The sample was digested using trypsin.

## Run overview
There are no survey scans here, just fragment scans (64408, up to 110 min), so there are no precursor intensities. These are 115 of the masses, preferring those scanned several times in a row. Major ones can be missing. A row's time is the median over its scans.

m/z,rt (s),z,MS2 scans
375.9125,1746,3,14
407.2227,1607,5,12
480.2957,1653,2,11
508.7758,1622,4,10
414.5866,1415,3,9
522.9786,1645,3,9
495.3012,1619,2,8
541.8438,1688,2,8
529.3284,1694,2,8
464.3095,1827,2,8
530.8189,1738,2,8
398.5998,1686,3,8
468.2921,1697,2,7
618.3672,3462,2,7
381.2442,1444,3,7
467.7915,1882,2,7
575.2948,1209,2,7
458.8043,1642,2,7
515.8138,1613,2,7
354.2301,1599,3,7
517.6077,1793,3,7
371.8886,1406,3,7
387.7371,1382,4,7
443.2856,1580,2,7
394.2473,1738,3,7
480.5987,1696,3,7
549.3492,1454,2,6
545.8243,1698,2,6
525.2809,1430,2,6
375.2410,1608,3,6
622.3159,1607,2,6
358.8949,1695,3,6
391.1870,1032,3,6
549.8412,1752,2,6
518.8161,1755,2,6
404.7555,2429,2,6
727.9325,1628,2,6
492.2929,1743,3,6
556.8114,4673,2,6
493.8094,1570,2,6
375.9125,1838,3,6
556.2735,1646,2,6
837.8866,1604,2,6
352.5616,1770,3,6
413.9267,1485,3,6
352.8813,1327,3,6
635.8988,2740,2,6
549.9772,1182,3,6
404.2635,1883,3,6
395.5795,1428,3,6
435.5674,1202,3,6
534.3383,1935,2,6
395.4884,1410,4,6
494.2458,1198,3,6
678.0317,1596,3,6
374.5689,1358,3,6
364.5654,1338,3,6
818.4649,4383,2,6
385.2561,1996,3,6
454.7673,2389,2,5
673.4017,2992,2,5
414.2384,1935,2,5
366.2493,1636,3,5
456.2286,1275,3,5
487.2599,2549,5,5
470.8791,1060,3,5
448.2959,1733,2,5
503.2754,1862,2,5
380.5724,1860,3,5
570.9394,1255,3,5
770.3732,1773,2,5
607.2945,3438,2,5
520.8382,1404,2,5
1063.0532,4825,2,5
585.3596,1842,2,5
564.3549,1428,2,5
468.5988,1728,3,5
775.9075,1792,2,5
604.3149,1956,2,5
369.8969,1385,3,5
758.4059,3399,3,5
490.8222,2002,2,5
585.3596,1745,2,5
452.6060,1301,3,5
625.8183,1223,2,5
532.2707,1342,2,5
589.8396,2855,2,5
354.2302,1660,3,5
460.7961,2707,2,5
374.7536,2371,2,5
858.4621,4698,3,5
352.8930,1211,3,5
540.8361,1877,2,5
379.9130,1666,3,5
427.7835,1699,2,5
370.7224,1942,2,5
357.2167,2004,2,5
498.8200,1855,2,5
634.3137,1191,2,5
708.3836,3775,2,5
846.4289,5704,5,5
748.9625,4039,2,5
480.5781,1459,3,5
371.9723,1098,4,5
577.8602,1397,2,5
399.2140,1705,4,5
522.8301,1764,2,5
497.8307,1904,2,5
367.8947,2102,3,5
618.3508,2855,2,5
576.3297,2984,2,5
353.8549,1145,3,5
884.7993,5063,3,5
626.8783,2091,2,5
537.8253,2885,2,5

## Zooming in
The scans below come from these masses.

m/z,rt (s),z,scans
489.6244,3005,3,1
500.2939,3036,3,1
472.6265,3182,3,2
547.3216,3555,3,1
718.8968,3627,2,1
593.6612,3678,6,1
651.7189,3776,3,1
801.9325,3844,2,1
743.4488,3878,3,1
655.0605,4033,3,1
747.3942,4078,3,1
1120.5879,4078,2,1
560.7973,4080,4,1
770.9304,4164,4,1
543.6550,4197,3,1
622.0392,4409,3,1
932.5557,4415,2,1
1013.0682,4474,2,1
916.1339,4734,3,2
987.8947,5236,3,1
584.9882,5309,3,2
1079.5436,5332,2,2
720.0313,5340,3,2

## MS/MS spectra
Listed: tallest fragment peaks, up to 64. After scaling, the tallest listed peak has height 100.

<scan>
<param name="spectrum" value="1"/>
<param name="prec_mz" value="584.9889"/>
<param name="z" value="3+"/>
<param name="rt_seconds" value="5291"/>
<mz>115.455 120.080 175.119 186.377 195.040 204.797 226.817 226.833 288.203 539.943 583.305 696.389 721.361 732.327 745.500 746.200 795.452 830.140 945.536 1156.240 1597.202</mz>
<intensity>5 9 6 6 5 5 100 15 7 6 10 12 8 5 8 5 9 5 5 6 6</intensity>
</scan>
Top hit: [TMTpro]-YDLVLLDVDMPR (0.45); else [TMTpro]-YDLVILDVDMPR (0.45)
Ion assignments (first sequence):
m/z 175.119: y1
m/z 583.305: b2
m/z 696.389: b3
m/z 732.327: y6
m/z 795.452: b4

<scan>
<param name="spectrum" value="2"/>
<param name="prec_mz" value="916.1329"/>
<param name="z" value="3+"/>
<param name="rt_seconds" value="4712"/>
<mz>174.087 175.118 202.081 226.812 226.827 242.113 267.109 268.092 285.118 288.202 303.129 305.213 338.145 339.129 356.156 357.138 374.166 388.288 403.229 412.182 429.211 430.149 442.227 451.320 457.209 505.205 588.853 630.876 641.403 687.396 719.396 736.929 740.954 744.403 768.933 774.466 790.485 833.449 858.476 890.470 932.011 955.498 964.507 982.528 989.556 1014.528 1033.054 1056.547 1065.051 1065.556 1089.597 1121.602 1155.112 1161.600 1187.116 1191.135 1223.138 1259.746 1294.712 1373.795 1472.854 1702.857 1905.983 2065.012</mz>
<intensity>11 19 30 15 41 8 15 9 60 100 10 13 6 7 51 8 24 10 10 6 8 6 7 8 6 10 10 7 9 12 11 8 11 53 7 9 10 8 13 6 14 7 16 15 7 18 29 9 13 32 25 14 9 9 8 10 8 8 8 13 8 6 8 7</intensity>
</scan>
Top hit: NSTAMLTTFNEVNM[Oxidation]K[TMTpro]PIMDLR (0.99)
Ion assignments:
m/z 174.087: a2
m/z 175.118: y1
m/z 202.081: b2
m/z 285.118: b3-H2O
m/z 288.202: y2
m/z 303.129: b3
m/z 305.213: intact tag
m/z 356.156: b4-H2O
m/z 357.138: b4-NH3
m/z 374.166: b4
m/z 403.229: y3
m/z 457.209: internal PIMD
m/z 505.205: b5
m/z 588.853: y7^2
m/z 687.396: y9-CH4SO^2
m/z 719.396: y9^2
m/z 736.929: y10-CH4SO^2
m/z 744.403: y6
m/z 768.933: y10^2
m/z 790.485: internal M[Oxidation]K[TMTpro]PI
m/z 833.449: y11^2
m/z 858.476: y12-CH4SO^2
m/z 890.470: y12^2
m/z 955.498: y13-NH3^2
m/z 982.528: y14-CH4SO^2
m/z 1014.528: y14^2
m/z 1033.054: y15-CH4SO^2
m/z 1056.547: y15-NH3^2
m/z 1065.051: y15^2
m/z 1065.556: y15^2 13C
m/z 1089.597: y16-CH4SO^2
m/z 1121.602: y16^2
m/z 1155.112: y17-CH4SO^2
m/z 1187.116: y17^2
m/z 1259.746: y8-CH4SO
m/z 1472.854: y10-CH4SO

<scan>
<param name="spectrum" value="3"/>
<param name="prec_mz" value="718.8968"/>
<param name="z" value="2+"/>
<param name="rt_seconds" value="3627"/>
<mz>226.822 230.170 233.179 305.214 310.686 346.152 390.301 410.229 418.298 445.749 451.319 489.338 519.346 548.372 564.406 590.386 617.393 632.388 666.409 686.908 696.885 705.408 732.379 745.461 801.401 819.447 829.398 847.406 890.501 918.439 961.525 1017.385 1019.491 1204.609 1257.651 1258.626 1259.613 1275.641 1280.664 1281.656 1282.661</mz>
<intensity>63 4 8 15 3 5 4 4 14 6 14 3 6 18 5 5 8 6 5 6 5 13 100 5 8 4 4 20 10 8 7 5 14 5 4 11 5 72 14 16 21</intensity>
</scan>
Top hit: [TMTpro]-LTAN[Deamidated]GGAALMGR (0.99)
Ion assignments:
m/z 305.214: intact tag
m/z 346.152: y3-NH3
m/z 390.301: a1
m/z 418.298: b1
m/z 519.346: b2
m/z 590.386: b3
m/z 705.408: b4
m/z 732.379: y8
m/z 819.447: b6
m/z 847.406: y9
m/z 890.501: b7
m/z 918.439: y10
m/z 961.525: b8
m/z 1019.491: y11

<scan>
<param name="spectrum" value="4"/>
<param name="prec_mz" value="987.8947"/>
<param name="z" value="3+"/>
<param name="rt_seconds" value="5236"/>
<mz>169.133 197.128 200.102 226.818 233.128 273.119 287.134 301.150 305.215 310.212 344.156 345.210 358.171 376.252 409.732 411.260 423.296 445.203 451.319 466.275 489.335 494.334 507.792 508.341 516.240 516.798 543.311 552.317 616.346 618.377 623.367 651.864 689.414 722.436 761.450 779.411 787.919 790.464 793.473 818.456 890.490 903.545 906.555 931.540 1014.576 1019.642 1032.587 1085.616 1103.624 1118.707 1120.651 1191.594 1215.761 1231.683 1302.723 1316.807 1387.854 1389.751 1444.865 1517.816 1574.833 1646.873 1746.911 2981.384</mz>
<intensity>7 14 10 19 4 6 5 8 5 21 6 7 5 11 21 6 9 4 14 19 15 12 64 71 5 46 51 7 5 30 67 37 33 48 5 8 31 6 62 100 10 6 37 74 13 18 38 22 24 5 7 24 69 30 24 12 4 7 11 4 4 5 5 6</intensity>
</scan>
Top hit: [TMTpro]-AIEAEITAQASQGATPVLLAVDGK[TMTpro] (0.99)
Ion assignments:
m/z 169.133: internal PV-CO
m/z 197.128: internal PV
m/z 200.102: internal AQ
m/z 273.119: internal SQG
m/z 287.134: internal QAS
m/z 301.150: internal TAQ
m/z 305.215: intact tag
m/z 310.212: internal PVL
m/z 344.156: internal ASQG
m/z 358.171: internal AQAS
m/z 376.252: b1
m/z 411.260: internal TPVL
m/z 423.296: internal PVLL
m/z 451.319: y1
m/z 489.335: b2
m/z 494.334: internal PVLLA
m/z 508.341: y2
m/z 618.377: b3
m/z 623.367: y3
m/z 689.414: b4
m/z 722.436: y4
m/z 790.464: a5
m/z 793.473: y5
m/z 818.456: b5
m/z 903.545: a6
m/z 906.555: y6
m/z 931.540: b6
m/z 1014.576: b7-H2O
m/z 1019.642: y7
m/z 1032.587: b7
m/z 1085.616: b8-H2O
m/z 1103.624: b8
m/z 1118.707: y8
m/z 1215.761: y9
m/z 1231.683: b9
m/z 1302.723: b10
m/z 1316.807: y10
m/z 1387.854: y11
m/z 1389.751: b11
m/z 1444.865: y12
m/z 1517.816: b12
m/z 1574.833: b13
m/z 1746.911: b15

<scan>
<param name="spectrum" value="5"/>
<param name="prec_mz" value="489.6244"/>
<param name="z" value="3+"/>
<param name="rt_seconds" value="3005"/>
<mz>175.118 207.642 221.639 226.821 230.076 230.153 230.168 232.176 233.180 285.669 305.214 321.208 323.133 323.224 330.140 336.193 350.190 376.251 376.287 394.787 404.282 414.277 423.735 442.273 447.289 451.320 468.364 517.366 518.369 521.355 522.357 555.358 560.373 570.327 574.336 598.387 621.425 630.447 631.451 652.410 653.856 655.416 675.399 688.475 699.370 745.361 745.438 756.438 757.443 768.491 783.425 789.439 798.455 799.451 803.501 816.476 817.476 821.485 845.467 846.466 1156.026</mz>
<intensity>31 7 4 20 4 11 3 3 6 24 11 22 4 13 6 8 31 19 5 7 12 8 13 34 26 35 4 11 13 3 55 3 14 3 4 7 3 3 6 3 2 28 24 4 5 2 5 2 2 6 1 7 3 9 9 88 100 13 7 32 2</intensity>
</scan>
Top hit: [TMTpro]-HQELGFK[TMTpro] (0.99)
Ion assignments:
m/z 221.639: b1^2
m/z 285.669: b2^2
m/z 305.214: intact tag
m/z 350.190: b3^2
m/z 414.277: a1
m/z 442.273: b1
m/z 451.320: y1
m/z 570.327: b2
m/z 598.387: y2
m/z 655.416: y3
m/z 699.370: b3
m/z 768.491: y4

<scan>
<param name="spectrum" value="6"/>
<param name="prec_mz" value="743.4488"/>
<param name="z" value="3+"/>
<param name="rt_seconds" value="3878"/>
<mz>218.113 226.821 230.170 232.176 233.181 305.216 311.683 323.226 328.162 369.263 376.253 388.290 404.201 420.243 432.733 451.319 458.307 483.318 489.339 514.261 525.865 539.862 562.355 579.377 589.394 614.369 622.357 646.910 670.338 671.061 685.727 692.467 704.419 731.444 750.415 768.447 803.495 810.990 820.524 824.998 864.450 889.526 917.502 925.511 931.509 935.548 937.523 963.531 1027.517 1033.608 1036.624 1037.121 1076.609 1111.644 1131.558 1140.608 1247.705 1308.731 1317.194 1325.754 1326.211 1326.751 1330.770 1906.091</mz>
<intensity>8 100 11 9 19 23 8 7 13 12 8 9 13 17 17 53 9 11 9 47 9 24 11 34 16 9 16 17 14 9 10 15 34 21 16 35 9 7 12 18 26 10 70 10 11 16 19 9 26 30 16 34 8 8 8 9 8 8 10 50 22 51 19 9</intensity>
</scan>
Top hit: [TMTpro]-DK[TMTpro]LLVDDQIQK[TMTpro] picked at isotope +1 (0.90)
Ion assignments:
m/z 305.216: intact tag
m/z 420.243: b1
m/z 451.319: y1
m/z 483.318: b3^2
m/z 539.862: b4^2
m/z 562.355: y2-NH3
m/z 579.377: y2
m/z 589.394: b5^2
m/z 646.910: b6^2
m/z 692.467: y3
m/z 704.419: b7^2
m/z 768.447: b8^2
m/z 803.495: y4-NH3
m/z 820.524: y4
m/z 824.998: b9^2
m/z 935.548: y5

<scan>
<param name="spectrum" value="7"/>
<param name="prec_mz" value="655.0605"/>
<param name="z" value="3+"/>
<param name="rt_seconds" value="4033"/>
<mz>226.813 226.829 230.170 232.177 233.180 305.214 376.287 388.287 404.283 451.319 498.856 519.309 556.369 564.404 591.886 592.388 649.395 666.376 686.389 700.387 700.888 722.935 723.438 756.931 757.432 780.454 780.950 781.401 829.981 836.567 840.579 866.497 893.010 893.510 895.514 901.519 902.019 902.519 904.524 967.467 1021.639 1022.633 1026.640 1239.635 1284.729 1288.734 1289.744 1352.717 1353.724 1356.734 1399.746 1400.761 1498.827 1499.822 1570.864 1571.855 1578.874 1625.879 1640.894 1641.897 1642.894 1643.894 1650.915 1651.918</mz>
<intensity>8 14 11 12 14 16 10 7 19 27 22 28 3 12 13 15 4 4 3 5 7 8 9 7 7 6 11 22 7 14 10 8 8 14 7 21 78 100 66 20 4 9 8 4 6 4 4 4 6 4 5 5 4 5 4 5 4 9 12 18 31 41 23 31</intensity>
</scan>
Top hit: [TMTpro]-VDFDADK[TMTpro]LK[TMTpro] (0.99)
Ion assignments:
m/z 305.214: intact tag
m/z 376.287: a1
m/z 404.283: b1
m/z 451.319: y1
m/z 498.856: y3^2
m/z 519.309: b2
m/z 556.369: y4^2
m/z 564.404: y2
m/z 591.886: y5^2
m/z 592.388: y5^2 13C
m/z 649.395: y6^2
m/z 666.376: b3
m/z 700.387: b7^2
m/z 700.888: b7^2 13C
m/z 722.935: y7^2
m/z 723.438: y7^2 13C
m/z 756.931: b8^2
m/z 757.432: b8^2 13C
m/z 780.454: y8^2
m/z 781.401: b4
m/z 967.467: b6

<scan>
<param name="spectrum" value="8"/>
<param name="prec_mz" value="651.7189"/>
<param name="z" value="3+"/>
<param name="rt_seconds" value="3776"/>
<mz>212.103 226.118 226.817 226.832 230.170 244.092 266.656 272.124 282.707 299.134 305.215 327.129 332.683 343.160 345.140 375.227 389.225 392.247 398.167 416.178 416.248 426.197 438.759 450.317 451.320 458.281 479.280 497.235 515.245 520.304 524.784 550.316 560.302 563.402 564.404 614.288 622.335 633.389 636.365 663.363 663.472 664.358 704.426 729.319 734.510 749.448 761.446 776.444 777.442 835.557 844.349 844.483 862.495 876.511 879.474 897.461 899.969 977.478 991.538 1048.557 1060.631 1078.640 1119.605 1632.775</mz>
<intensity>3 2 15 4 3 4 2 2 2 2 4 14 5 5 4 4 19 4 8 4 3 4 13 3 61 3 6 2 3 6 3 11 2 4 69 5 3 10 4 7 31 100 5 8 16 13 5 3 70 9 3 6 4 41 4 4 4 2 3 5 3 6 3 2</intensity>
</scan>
Top hit: [TMTpro]-SSANIVNGATAVIK[TMTpro] (0.90)
Ion assignments:
m/z 282.707: y2^2
m/z 305.215: intact tag
m/z 392.247: b1
m/z 451.320: y1
m/z 479.280: b2
m/z 550.316: b3
m/z 564.404: y2
m/z 636.365: a4
m/z 663.472: y3
m/z 664.358: b4
m/z 734.510: y4
m/z 749.448: a5
m/z 777.442: b5
m/z 835.557: y5
m/z 876.511: b6
m/z 1060.631: y8-NH3

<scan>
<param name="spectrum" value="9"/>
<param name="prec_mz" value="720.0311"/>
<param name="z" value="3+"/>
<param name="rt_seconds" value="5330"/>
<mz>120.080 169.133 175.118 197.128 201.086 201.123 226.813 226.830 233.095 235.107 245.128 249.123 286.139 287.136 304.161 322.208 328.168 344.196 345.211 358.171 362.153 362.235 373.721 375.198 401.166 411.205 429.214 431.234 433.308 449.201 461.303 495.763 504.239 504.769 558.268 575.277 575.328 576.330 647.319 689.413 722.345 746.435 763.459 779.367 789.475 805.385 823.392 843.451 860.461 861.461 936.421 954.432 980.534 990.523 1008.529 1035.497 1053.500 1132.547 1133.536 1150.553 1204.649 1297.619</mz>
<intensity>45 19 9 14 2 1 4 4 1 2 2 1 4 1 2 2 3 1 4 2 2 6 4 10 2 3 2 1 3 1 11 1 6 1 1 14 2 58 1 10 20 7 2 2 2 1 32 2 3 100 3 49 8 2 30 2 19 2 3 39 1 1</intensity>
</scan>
Top hit: [TMTpro]-GVDLGDFPVMTFAEAER (0.99)
Ion assignments:
m/z 120.080: imm F
m/z 169.133: internal PV-CO
m/z 175.118: y1
m/z 197.128: internal PV
m/z 201.086: internal AE
m/z 233.095: internal MT
m/z 245.128: internal FP
m/z 249.123: internal TF
m/z 286.139: internal DLG
m/z 287.136: y2-NH3
m/z 304.161: y2
m/z 328.168: internal PVM
m/z 344.196: internal FPV
m/z 358.171: y3-NH3
m/z 362.235: b1
m/z 375.198: y3
m/z 401.166: internal DLGD
m/z 429.214: internal PVMT
m/z 433.308: a2
m/z 449.201: internal TFAE
m/z 461.303: b2
m/z 504.239: y4
m/z 575.277: y5
m/z 576.330: b3
m/z 647.319: internal PVMTFA
m/z 689.413: b4
m/z 722.345: y6
m/z 746.435: b5
m/z 805.385: y7-H2O
m/z 823.392: y7
m/z 843.451: b6-H2O
m/z 861.461: b6
m/z 936.421: y8-H2O
m/z 954.432: y8
m/z 980.534: a7
m/z 990.523: b7-H2O
m/z 1008.529: b7
m/z 1035.497: y9-H2O
m/z 1053.500: y9
m/z 1132.547: y10-H2O
m/z 1133.536: y10-NH3
m/z 1150.553: y10
m/z 1204.649: b9
m/z 1297.619: y11

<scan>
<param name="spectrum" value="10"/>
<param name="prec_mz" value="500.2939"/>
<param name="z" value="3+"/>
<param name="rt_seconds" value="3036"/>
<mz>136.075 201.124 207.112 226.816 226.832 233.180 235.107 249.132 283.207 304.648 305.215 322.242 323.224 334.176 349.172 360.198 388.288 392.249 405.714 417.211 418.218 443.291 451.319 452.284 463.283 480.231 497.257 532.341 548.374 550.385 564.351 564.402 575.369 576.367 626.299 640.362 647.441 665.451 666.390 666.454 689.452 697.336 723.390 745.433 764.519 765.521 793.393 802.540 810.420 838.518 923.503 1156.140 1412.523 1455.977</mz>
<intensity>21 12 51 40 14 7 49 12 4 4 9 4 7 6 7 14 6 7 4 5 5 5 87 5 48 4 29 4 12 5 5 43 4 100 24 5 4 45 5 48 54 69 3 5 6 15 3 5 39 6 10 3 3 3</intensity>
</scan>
Top hit: [TMTpro]-SALIIAEHQGR (0.99)
Ion assignments:
m/z 249.132: y4^2
m/z 304.648: y5-H2O^2
m/z 305.215: intact tag
m/z 349.172: y6^2
m/z 360.198: y3
m/z 392.249: b1
m/z 405.714: y7^2
m/z 463.283: b2
m/z 480.231: y4-NH3
m/z 497.257: y4
m/z 548.374: a3
m/z 576.367: b3
m/z 626.299: y5
m/z 689.452: b4
m/z 697.336: y6
m/z 793.393: y7-NH3
m/z 802.540: b5
m/z 810.420: y7
m/z 923.503: y8

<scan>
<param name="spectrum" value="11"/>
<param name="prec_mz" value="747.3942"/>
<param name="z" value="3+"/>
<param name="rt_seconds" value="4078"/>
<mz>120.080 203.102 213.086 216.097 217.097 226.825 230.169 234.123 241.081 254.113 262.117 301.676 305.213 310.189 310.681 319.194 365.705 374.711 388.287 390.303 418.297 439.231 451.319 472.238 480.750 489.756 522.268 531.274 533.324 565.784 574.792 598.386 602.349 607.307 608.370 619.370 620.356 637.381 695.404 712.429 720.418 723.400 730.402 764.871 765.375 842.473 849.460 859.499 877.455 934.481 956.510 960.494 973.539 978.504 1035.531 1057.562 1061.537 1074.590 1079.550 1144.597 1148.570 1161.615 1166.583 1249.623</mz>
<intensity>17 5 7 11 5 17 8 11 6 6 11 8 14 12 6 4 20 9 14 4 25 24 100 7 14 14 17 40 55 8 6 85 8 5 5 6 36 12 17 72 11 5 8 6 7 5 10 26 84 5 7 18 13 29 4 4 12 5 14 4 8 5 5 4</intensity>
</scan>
Top hit: [TMTpro]-LDSQETTSTNFNFK[TMTpro] (0.99)
Ion assignments:
m/z 120.080: imm F
m/z 203.102: internal TT
m/z 216.097: internal SQ
m/z 234.123: internal NF-CO
m/z 262.117: internal NF
m/z 305.213: intact tag
m/z 390.303: a1
m/z 418.297: b1
m/z 451.319: y1
m/z 533.324: b2
m/z 598.386: y2
m/z 602.349: b3-H2O
m/z 620.356: b3
m/z 695.404: y3-NH3
m/z 712.429: y3
m/z 730.402: b4-H2O
m/z 842.473: y4-NH3
m/z 849.460: a5
m/z 859.499: y4
m/z 877.455: b5
m/z 956.510: y5-NH3
m/z 960.494: b6-H2O
m/z 973.539: y5
m/z 978.504: b6
m/z 1057.562: y6-NH3
m/z 1061.537: b7-H2O
m/z 1074.590: y6
m/z 1079.550: b7
m/z 1144.597: y7-NH3
m/z 1148.570: b8-H2O
m/z 1161.615: y7
m/z 1166.583: b8
m/z 1249.623: b9-H2O

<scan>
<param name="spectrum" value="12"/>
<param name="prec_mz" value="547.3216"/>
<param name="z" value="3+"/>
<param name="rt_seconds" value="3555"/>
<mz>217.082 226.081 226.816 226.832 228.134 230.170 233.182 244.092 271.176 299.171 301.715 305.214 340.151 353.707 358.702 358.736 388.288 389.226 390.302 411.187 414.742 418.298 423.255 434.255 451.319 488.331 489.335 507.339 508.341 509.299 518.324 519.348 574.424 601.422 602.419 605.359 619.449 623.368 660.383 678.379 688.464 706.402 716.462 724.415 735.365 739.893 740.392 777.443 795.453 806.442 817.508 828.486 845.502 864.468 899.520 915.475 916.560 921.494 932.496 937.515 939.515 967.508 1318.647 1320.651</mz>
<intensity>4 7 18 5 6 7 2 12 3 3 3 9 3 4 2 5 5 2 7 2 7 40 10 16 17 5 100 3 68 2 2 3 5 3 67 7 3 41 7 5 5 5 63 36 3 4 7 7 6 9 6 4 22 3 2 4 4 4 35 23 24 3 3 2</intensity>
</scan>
Top hit: [TMTpro]-IALNEATDGK[TMTpro] (0.99)
Ion assignments:
m/z 217.082: internal TD
m/z 226.081: internal NE-H2O
m/z 228.134: internal LN
m/z 244.092: internal NE
m/z 299.171: internal ALN
m/z 305.214: intact tag
m/z 353.707: y4-H2O^2
m/z 389.226: y5-H2O^2
m/z 390.302: a1
m/z 418.298: b1
m/z 451.319: y1
m/z 489.335: b2
m/z 508.341: y2
m/z 574.424: a3
m/z 602.419: b3
m/z 605.359: y3-H2O
m/z 623.368: y3
m/z 688.464: a4
m/z 706.402: y4-H2O
m/z 716.462: b4
m/z 724.415: y4
m/z 777.443: y5-H2O
m/z 795.453: y5
m/z 817.508: a5
m/z 845.502: b5
m/z 899.520: b6-NH3

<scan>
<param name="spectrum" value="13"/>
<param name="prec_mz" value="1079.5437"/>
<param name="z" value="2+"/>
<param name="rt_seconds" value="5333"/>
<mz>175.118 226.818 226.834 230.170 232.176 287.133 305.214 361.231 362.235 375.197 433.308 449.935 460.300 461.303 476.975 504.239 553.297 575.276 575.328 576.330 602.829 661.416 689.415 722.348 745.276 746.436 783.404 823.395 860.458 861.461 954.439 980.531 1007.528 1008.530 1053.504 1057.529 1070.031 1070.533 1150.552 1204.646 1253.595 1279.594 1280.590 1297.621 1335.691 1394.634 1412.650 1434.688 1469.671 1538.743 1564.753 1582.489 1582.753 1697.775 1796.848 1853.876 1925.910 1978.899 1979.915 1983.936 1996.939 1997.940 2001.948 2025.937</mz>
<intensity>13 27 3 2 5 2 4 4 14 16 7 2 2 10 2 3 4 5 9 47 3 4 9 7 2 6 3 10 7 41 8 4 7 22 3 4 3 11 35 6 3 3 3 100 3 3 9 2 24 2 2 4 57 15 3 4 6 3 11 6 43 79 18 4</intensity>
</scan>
The same neutral mass as scan 9, in a different charge state and at about the same time. Recurring here: that scan's y4, y5, y6, y7, y8, y9, y10 and y11.
Top hit: [TMTpro]-GVDLGDFPVMTFAEAER (0.99)
Ion assignments:
m/z 175.118: y1
m/z 287.133: y2-NH3
m/z 305.214: intact tag
m/z 362.235: b1
m/z 375.197: y3
m/z 433.308: a2
m/z 461.303: b2
m/z 504.239: y4
m/z 575.276: y5
m/z 576.330: b3
m/z 661.416: a4
m/z 689.415: b4
m/z 722.348: y6
m/z 746.436: b5
m/z 823.395: y7
m/z 861.461: b6
m/z 954.439: y8
m/z 980.531: a7
m/z 1008.530: b7
m/z 1053.504: y9
m/z 1070.533: precursor-H2O^2
m/z 1150.552: y10
m/z 1204.646: b9
m/z 1280.590: y11-NH3
m/z 1297.621: y11
m/z 1335.691: b10
m/z 1394.634: y12-H2O
m/z 1412.650: y12
m/z 1469.671: y13
m/z 1564.753: y14-H2O
m/z 1582.753: y14
m/z 1697.775: y15
m/z 1796.848: y16

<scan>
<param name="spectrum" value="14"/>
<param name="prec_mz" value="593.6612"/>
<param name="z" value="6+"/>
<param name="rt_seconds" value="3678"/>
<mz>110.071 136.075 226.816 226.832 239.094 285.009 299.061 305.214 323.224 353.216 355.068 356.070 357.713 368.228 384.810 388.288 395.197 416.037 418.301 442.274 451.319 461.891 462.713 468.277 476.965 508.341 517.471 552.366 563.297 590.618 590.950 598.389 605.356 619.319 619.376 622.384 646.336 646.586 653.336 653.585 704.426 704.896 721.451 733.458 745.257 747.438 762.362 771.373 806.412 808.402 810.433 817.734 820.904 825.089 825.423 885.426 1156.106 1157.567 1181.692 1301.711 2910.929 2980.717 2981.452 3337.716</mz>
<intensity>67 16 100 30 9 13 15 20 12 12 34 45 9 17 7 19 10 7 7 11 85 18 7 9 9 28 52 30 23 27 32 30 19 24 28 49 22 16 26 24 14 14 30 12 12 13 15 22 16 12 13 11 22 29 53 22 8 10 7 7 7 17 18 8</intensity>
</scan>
Top hit: [TMTpro]-YDSTHGRFDGTVEVK[TMTpro]DGHLIVNGK[TMTpro] (0.90)
Ion assignments:
m/z 110.071: imm H
m/z 136.075: imm Y
m/z 305.214: intact tag
m/z 451.319: y1
m/z 461.891: b9^3
m/z 468.277: b1
m/z 508.341: y2
m/z 590.618: b13^3
m/z 590.950: b13^3 13C
m/z 605.356: y3-NH3
m/z 622.384: y3
m/z 704.426: y4-NH3
m/z 721.451: y4
m/z 762.362: b11-H2O^2
m/z 820.904: b12^2
m/z 825.089: b17^3
m/z 825.423: b17^3 13C
m/z 885.426: b13^2

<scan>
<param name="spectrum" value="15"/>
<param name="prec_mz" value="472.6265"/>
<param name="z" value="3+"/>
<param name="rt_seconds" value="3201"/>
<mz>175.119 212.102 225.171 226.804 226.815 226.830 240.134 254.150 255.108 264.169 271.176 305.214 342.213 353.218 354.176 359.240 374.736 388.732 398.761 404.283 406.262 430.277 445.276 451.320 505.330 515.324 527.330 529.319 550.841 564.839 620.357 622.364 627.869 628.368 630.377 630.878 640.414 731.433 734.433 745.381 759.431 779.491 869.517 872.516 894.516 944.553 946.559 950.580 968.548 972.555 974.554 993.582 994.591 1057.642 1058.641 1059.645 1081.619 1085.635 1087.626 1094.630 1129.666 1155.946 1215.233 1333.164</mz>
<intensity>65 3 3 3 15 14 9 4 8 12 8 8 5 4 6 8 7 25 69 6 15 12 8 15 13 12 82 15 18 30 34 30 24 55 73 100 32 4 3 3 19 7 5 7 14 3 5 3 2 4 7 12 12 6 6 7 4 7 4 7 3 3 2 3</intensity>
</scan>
Top hit: [TMTpro]-TVDRLPAALR (0.99)
Ion assignments:
m/z 175.119: y1
m/z 240.134: internal PAA
m/z 264.169: y5^2
m/z 271.176: y2-NH3
m/z 305.214: intact tag
m/z 342.213: y3-NH3
m/z 353.218: internal LPAA
m/z 359.240: y3
m/z 388.732: b4^2
m/z 398.761: y7^2
m/z 406.262: b1
m/z 430.277: y4
m/z 445.276: b5^2
m/z 505.330: b2
m/z 527.330: y5
m/z 529.319: b7^2
m/z 564.839: b8^2
m/z 620.357: b3
m/z 640.414: y6
m/z 759.431: b4-NH3
m/z 779.491: y7-NH3
m/z 872.516: b5-NH3
m/z 894.516: y8-NH3
m/z 993.582: y9-NH3
m/z 994.591: y9-NH3 13C
m/z 1057.642: b7
m/z 1058.641: b7 13C
m/z 1059.645: b7 13C2

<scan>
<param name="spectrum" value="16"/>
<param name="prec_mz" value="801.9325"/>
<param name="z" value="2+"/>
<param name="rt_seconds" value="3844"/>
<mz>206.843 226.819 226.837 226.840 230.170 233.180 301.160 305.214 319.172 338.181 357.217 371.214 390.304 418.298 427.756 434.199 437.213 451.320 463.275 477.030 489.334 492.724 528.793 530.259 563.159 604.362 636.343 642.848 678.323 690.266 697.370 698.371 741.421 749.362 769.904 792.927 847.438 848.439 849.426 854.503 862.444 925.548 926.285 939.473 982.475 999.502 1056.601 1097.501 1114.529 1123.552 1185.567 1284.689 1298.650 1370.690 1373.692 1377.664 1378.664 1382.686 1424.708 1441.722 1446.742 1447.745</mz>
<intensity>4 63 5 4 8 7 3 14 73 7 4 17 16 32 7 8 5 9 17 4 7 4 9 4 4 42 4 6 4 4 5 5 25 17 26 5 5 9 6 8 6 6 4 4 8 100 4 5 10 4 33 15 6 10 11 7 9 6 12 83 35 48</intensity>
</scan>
Top hit: [TMTpro]-IADHIAMLDSGR (0.99)
Ion assignments:
m/z 301.160: y3-H2O
m/z 305.214: intact tag
m/z 319.172: y3
m/z 390.304: a1
m/z 418.298: b1
m/z 434.199: y4
m/z 437.213: internal ADHI
m/z 463.275: b6^2
m/z 489.334: b2
m/z 528.793: b7^2
m/z 530.259: y5-NH3
m/z 604.362: b3
m/z 642.848: b9^2
m/z 678.323: y6
m/z 741.421: b4
m/z 749.362: y7
m/z 792.927: precursor-H2O^2
m/z 854.503: b5
m/z 862.444: y8
m/z 925.548: b6
m/z 982.475: y9-NH3
m/z 999.502: y9
m/z 1097.501: y10-NH3
m/z 1114.529: y10
m/z 1185.567: y11
m/z 1284.689: b9

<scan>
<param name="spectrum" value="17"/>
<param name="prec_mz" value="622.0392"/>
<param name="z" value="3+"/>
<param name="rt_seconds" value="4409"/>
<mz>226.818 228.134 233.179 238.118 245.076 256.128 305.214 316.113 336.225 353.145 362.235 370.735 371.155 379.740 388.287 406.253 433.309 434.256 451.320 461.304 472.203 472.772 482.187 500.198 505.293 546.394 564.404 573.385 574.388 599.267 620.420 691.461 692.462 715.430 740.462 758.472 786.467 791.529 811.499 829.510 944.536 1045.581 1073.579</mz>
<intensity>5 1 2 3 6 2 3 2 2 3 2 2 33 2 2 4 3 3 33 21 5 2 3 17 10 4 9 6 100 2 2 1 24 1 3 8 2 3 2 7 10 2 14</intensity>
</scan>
Top hit: [TMTpro]-GVIPSADEVAGLK[TMTpro] (0.99)
Ion assignments:
m/z 228.134: internal VAG
m/z 238.118: internal PSA-H2O
m/z 245.076: internal DE
m/z 256.128: internal PSA
m/z 305.214: intact tag
m/z 316.113: internal ADE
m/z 362.235: b1
m/z 371.155: internal PSAD
m/z 433.309: a2
m/z 451.320: y1
m/z 461.304: b2
m/z 500.198: internal PSADE
m/z 546.394: a3
m/z 564.404: y2
m/z 574.388: b3
m/z 599.267: internal PSADEV
m/z 692.462: y4
m/z 740.462: b5-H2O
m/z 758.472: b5
m/z 791.529: y5
m/z 811.499: b6-H2O
m/z 829.510: b6
m/z 944.536: b7
m/z 1045.581: a8
m/z 1073.579: b8

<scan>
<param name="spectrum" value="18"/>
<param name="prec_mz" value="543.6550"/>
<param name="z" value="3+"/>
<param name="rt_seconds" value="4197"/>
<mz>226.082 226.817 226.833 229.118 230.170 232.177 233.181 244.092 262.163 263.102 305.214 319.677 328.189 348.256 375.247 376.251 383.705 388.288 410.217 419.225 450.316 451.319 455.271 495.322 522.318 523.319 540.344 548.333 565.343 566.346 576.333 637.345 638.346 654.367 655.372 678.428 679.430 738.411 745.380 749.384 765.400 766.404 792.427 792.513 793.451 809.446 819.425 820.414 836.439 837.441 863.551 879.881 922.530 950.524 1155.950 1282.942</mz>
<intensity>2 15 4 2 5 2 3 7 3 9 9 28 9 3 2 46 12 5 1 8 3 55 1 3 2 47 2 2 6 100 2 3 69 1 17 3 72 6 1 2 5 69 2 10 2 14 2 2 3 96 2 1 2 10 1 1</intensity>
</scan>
Top hit: [TMTpro]-AFDQAIIDK[TMTpro] (0.99)
Ion assignments:
m/z 229.118: internal ID
m/z 244.092: internal DQ
m/z 263.102: internal FD
m/z 305.214: intact tag
m/z 348.256: a1
m/z 376.251: b1
m/z 451.319: y1
m/z 495.322: a2
m/z 523.319: b2
m/z 548.333: y2-H2O
m/z 566.346: y2
m/z 638.346: b3
m/z 679.430: y3
m/z 738.411: a4
m/z 749.384: b4-NH3
m/z 766.404: b4
m/z 792.513: y4
m/z 809.446: a5
m/z 819.425: b5-H2O
m/z 820.414: b5-NH3
m/z 837.441: b5
m/z 863.551: y5
m/z 922.530: a6
m/z 950.524: b6

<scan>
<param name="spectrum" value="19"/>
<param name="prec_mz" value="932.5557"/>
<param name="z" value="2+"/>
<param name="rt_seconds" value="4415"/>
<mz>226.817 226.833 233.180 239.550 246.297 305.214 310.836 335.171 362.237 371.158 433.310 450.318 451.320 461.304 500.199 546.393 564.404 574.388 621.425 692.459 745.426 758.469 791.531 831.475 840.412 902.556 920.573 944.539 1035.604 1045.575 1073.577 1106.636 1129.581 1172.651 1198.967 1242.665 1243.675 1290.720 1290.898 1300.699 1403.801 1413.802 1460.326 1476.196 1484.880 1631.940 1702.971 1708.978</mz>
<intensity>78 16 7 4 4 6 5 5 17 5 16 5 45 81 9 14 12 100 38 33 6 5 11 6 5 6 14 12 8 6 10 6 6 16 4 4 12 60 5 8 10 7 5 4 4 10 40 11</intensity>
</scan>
The same neutral mass as scan 17, at another charge and at about the same time. Shared peaks include scan 17's b3, b5, b7, b8, y1, y2, y4 and y5.
Top hit: [TMTpro]-GVIPSADEVAGLK[TMTpro] (0.99)
Ion assignments:
m/z 305.214: intact tag
m/z 362.237: b1
m/z 371.158: internal PSAD
m/z 433.310: a2
m/z 451.320: y1
m/z 461.304: b2
m/z 500.199: internal PSADE
m/z 546.393: a3
m/z 564.404: y2
m/z 574.388: b3
m/z 621.425: y3
m/z 692.459: y4
m/z 758.469: b5
m/z 791.531: y5
m/z 902.556: y6-H2O
m/z 920.573: y6
m/z 944.539: b7
m/z 1035.604: y7
m/z 1073.577: b8
m/z 1106.636: y8
m/z 1172.651: b9
m/z 1243.675: b10
m/z 1290.720: y10
m/z 1300.699: b11
m/z 1403.801: y11
m/z 1413.802: b12
m/z 1484.880: y12-H2O

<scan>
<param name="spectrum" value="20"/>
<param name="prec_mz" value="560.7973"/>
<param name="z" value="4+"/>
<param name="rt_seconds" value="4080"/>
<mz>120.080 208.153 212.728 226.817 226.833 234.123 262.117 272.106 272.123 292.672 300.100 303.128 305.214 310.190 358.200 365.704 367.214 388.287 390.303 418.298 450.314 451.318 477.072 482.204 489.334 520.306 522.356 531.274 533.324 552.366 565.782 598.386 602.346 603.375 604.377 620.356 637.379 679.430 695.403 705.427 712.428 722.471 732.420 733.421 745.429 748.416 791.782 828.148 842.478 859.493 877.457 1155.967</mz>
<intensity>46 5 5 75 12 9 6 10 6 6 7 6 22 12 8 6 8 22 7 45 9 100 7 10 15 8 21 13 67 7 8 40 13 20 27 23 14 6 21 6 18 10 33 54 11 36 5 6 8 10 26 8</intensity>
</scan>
The same neutral mass as scan 11, at another charge and at about the same time. Shared peaks include that scan's b1, b2, b3, b5, y1, y2, y3 and y4.
Top hit: [TMTpro]-LDSQETTSTNFNFK[TMTpro] (0.99)
Ion assignments:
m/z 120.080: imm F
m/z 234.123: internal NF-CO
m/z 262.117: internal NF
m/z 303.128: internal STN
m/z 305.214: intact tag
m/z 390.303: a1
m/z 418.298: b1
m/z 451.318: y1
m/z 533.324: b2
m/z 598.386: y2
m/z 602.346: b3-H2O
m/z 620.356: b3
m/z 695.403: y3-NH3
m/z 712.428: y3
m/z 748.416: b4
m/z 842.478: y4-NH3
m/z 859.493: y4
m/z 877.457: b5

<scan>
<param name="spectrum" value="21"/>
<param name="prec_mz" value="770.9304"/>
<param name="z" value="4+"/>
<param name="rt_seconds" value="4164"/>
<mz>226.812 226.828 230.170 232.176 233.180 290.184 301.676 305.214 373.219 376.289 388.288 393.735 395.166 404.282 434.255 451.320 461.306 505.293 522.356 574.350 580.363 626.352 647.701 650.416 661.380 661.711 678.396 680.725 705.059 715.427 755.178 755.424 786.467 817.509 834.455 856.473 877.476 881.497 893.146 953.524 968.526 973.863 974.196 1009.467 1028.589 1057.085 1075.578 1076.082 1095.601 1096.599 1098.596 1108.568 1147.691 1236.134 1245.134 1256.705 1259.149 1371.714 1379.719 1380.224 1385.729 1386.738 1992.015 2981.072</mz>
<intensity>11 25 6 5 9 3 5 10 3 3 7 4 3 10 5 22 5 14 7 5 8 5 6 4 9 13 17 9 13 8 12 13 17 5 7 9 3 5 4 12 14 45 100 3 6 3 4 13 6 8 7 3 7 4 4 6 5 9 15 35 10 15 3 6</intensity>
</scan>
Top hit: [TMTpro]-VGVSGLYDRPSK[TMTpro]DEIFEEK[TMTpro] (0.99)
Ion assignments:
m/z 305.214: intact tag
m/z 376.289: a1
m/z 404.282: b1
m/z 451.320: y1
m/z 461.306: b2
m/z 580.363: y2
m/z 626.352: b9^2
m/z 661.711: b13^3
m/z 817.509: b6
m/z 834.455: b17^3
m/z 856.473: y4
m/z 877.476: b18^3
m/z 893.146: y18^3
m/z 1095.601: b8
m/z 1096.599: b8 13C
m/z 1098.596: y6
Probable second peptide in the scan: [TMTpro]-EAPLAIELDHDK[TMTpro]VM[Oxidation]NMQAK[TMTpro], 4+, precursor 771.18. Ions: b2 505.293, y2 522.356, y3 650.416, b4 715.427, b5 786.467, b7 1028.589, b9 1256.705

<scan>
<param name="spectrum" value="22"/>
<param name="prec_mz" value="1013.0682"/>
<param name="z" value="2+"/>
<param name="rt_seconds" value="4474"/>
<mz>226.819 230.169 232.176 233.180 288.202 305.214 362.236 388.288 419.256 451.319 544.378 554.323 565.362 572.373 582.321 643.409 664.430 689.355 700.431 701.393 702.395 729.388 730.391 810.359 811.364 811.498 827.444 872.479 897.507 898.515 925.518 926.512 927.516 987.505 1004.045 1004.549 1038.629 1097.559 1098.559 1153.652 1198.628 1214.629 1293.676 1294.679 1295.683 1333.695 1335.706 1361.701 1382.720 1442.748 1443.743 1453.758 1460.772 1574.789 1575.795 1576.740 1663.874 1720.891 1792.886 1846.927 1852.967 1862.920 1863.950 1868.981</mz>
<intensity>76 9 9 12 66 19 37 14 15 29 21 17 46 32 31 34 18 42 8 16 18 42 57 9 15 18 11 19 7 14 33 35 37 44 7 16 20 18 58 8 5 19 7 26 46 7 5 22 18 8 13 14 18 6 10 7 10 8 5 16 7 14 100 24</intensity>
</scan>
Top hit: [TMTpro]-GPLAGGDDLNFVNK[TMTpro] (0.99)
Ion assignments:
m/z 305.214: intact tag
m/z 362.236: b1
m/z 451.319: y1
m/z 544.378: a3
m/z 565.362: y2
m/z 572.373: b3
m/z 643.409: b4
m/z 664.430: y3
m/z 700.431: b5
m/z 811.498: y4
m/z 872.479: b7
m/z 987.505: b8
m/z 1004.549: precursor-NH3^2
m/z 1038.629: y6
m/z 1153.652: y7
m/z 1214.629: b10
m/z 1361.701: b11
m/z 1382.720: y10
m/z 1442.748: b12-H2O
m/z 1443.743: b12-NH3
m/z 1453.758: y11
m/z 1460.772: b12
Probable second peptide in the scan: [TMTpro]-GGYFPVPPVDSAQDIR, 2+, precursor 1011.53. Ions: y2 288.202, b2 419.256, b3 582.321, y6 689.355, b4 729.388, y10 1097.559, y12 1293.676

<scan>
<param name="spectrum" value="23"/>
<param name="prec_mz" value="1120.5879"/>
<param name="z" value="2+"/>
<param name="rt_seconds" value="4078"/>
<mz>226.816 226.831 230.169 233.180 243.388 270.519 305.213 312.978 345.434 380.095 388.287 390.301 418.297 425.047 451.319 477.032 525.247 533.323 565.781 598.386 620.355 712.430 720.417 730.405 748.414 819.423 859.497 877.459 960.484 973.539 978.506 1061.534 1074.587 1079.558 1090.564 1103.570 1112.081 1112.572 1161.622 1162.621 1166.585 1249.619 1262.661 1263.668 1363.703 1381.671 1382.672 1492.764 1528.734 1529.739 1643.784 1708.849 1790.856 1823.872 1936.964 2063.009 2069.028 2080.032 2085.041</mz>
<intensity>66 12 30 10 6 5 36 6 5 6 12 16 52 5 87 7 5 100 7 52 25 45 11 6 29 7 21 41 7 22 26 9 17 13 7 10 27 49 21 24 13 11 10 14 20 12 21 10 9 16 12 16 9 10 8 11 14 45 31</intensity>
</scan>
Same neutral mass as scan 11, at another charge and at about the same time. Shared peaks include scan 11's b8, y1, y2, y3, y4, y5, y6 and y7.
Top hit: [TMTpro]-LDSQETTSTNFNFK[TMTpro] (0.99)
Ion assignments:
m/z 305.213: intact tag
m/z 390.301: a1
m/z 418.297: b1
m/z 451.319: y1
m/z 533.323: b2
m/z 598.386: y2
m/z 620.355: b3
m/z 712.430: y3
m/z 720.417: a4
m/z 730.405: b4-H2O
m/z 748.414: b4
m/z 859.497: y4
m/z 877.459: b5
m/z 960.484: b6-H2O
m/z 973.539: y5
m/z 978.506: b6
m/z 1061.534: b7-H2O
m/z 1074.587: y6
m/z 1079.558: b7
m/z 1112.081: precursor-NH3^2
m/z 1161.622: y7
m/z 1162.621: y7 13C
m/z 1166.585: b8
m/z 1249.619: b9-H2O
m/z 1262.661: y8
m/z 1263.668: y8 13C
m/z 1363.703: y9
m/z 1381.671: b10
m/z 1492.764: y10
m/z 1528.734: b11
m/z 1529.739: b11 13C

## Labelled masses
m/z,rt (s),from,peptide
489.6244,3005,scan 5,[TMTpro]-HQELGFK[TMTpro]
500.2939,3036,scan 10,[TMTpro]-SALIIAEHQGR
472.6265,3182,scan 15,[TMTpro]-TVDRLPAALR
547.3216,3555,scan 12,[TMTpro]-IALNEATDGK[TMTpro]
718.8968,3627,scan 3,[TMTpro]-LTAN[Deamidated]GGAALMGR
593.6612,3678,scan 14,[TMTpro]-YDSTHGRFDGTVEVK[TMTpro]DGHLIVNGK[TMTpro]
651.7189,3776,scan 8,[TMTpro]-SSANIVNGATAVIK[TMTpro]
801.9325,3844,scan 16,[TMTpro]-IADHIAMLDSGR
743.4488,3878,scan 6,[TMTpro]-DK[TMTpro]LLVDDQIQK[TMTpro] picked at isotope +1
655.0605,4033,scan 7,[TMTpro]-VDFDADK[TMTpro]LK[TMTpro]
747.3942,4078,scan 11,[TMTpro]-LDSQETTSTNFNFK[TMTpro]
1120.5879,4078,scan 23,[TMTpro]-LDSQETTSTNFNFK[TMTpro]
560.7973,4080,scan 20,[TMTpro]-LDSQETTSTNFNFK[TMTpro]
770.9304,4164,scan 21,[TMTpro]-VGVSGLYDRPSK[TMTpro]DEIFEEK[TMTpro]
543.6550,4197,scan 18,[TMTpro]-AFDQAIIDK[TMTpro]
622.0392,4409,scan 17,[TMTpro]-GVIPSADEVAGLK[TMTpro]
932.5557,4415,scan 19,[TMTpro]-GVIPSADEVAGLK[TMTpro]
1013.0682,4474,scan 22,[TMTpro]-GPLAGGDDLNFVNK[TMTpro]
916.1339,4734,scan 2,NSTAMLTTFNEVNM[Oxidation]K[TMTpro]PIMDLR
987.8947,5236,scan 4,[TMTpro]-AIEAEITAQASQGATPVLLAVDGK[TMTpro]
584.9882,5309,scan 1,[TMTpro]-YDLVLLDVDMPR (I or L uncertain)
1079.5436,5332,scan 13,[TMTpro]-GVDLGDFPVMTFAEAER
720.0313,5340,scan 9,[TMTpro]-GVDLGDFPVMTFAEAER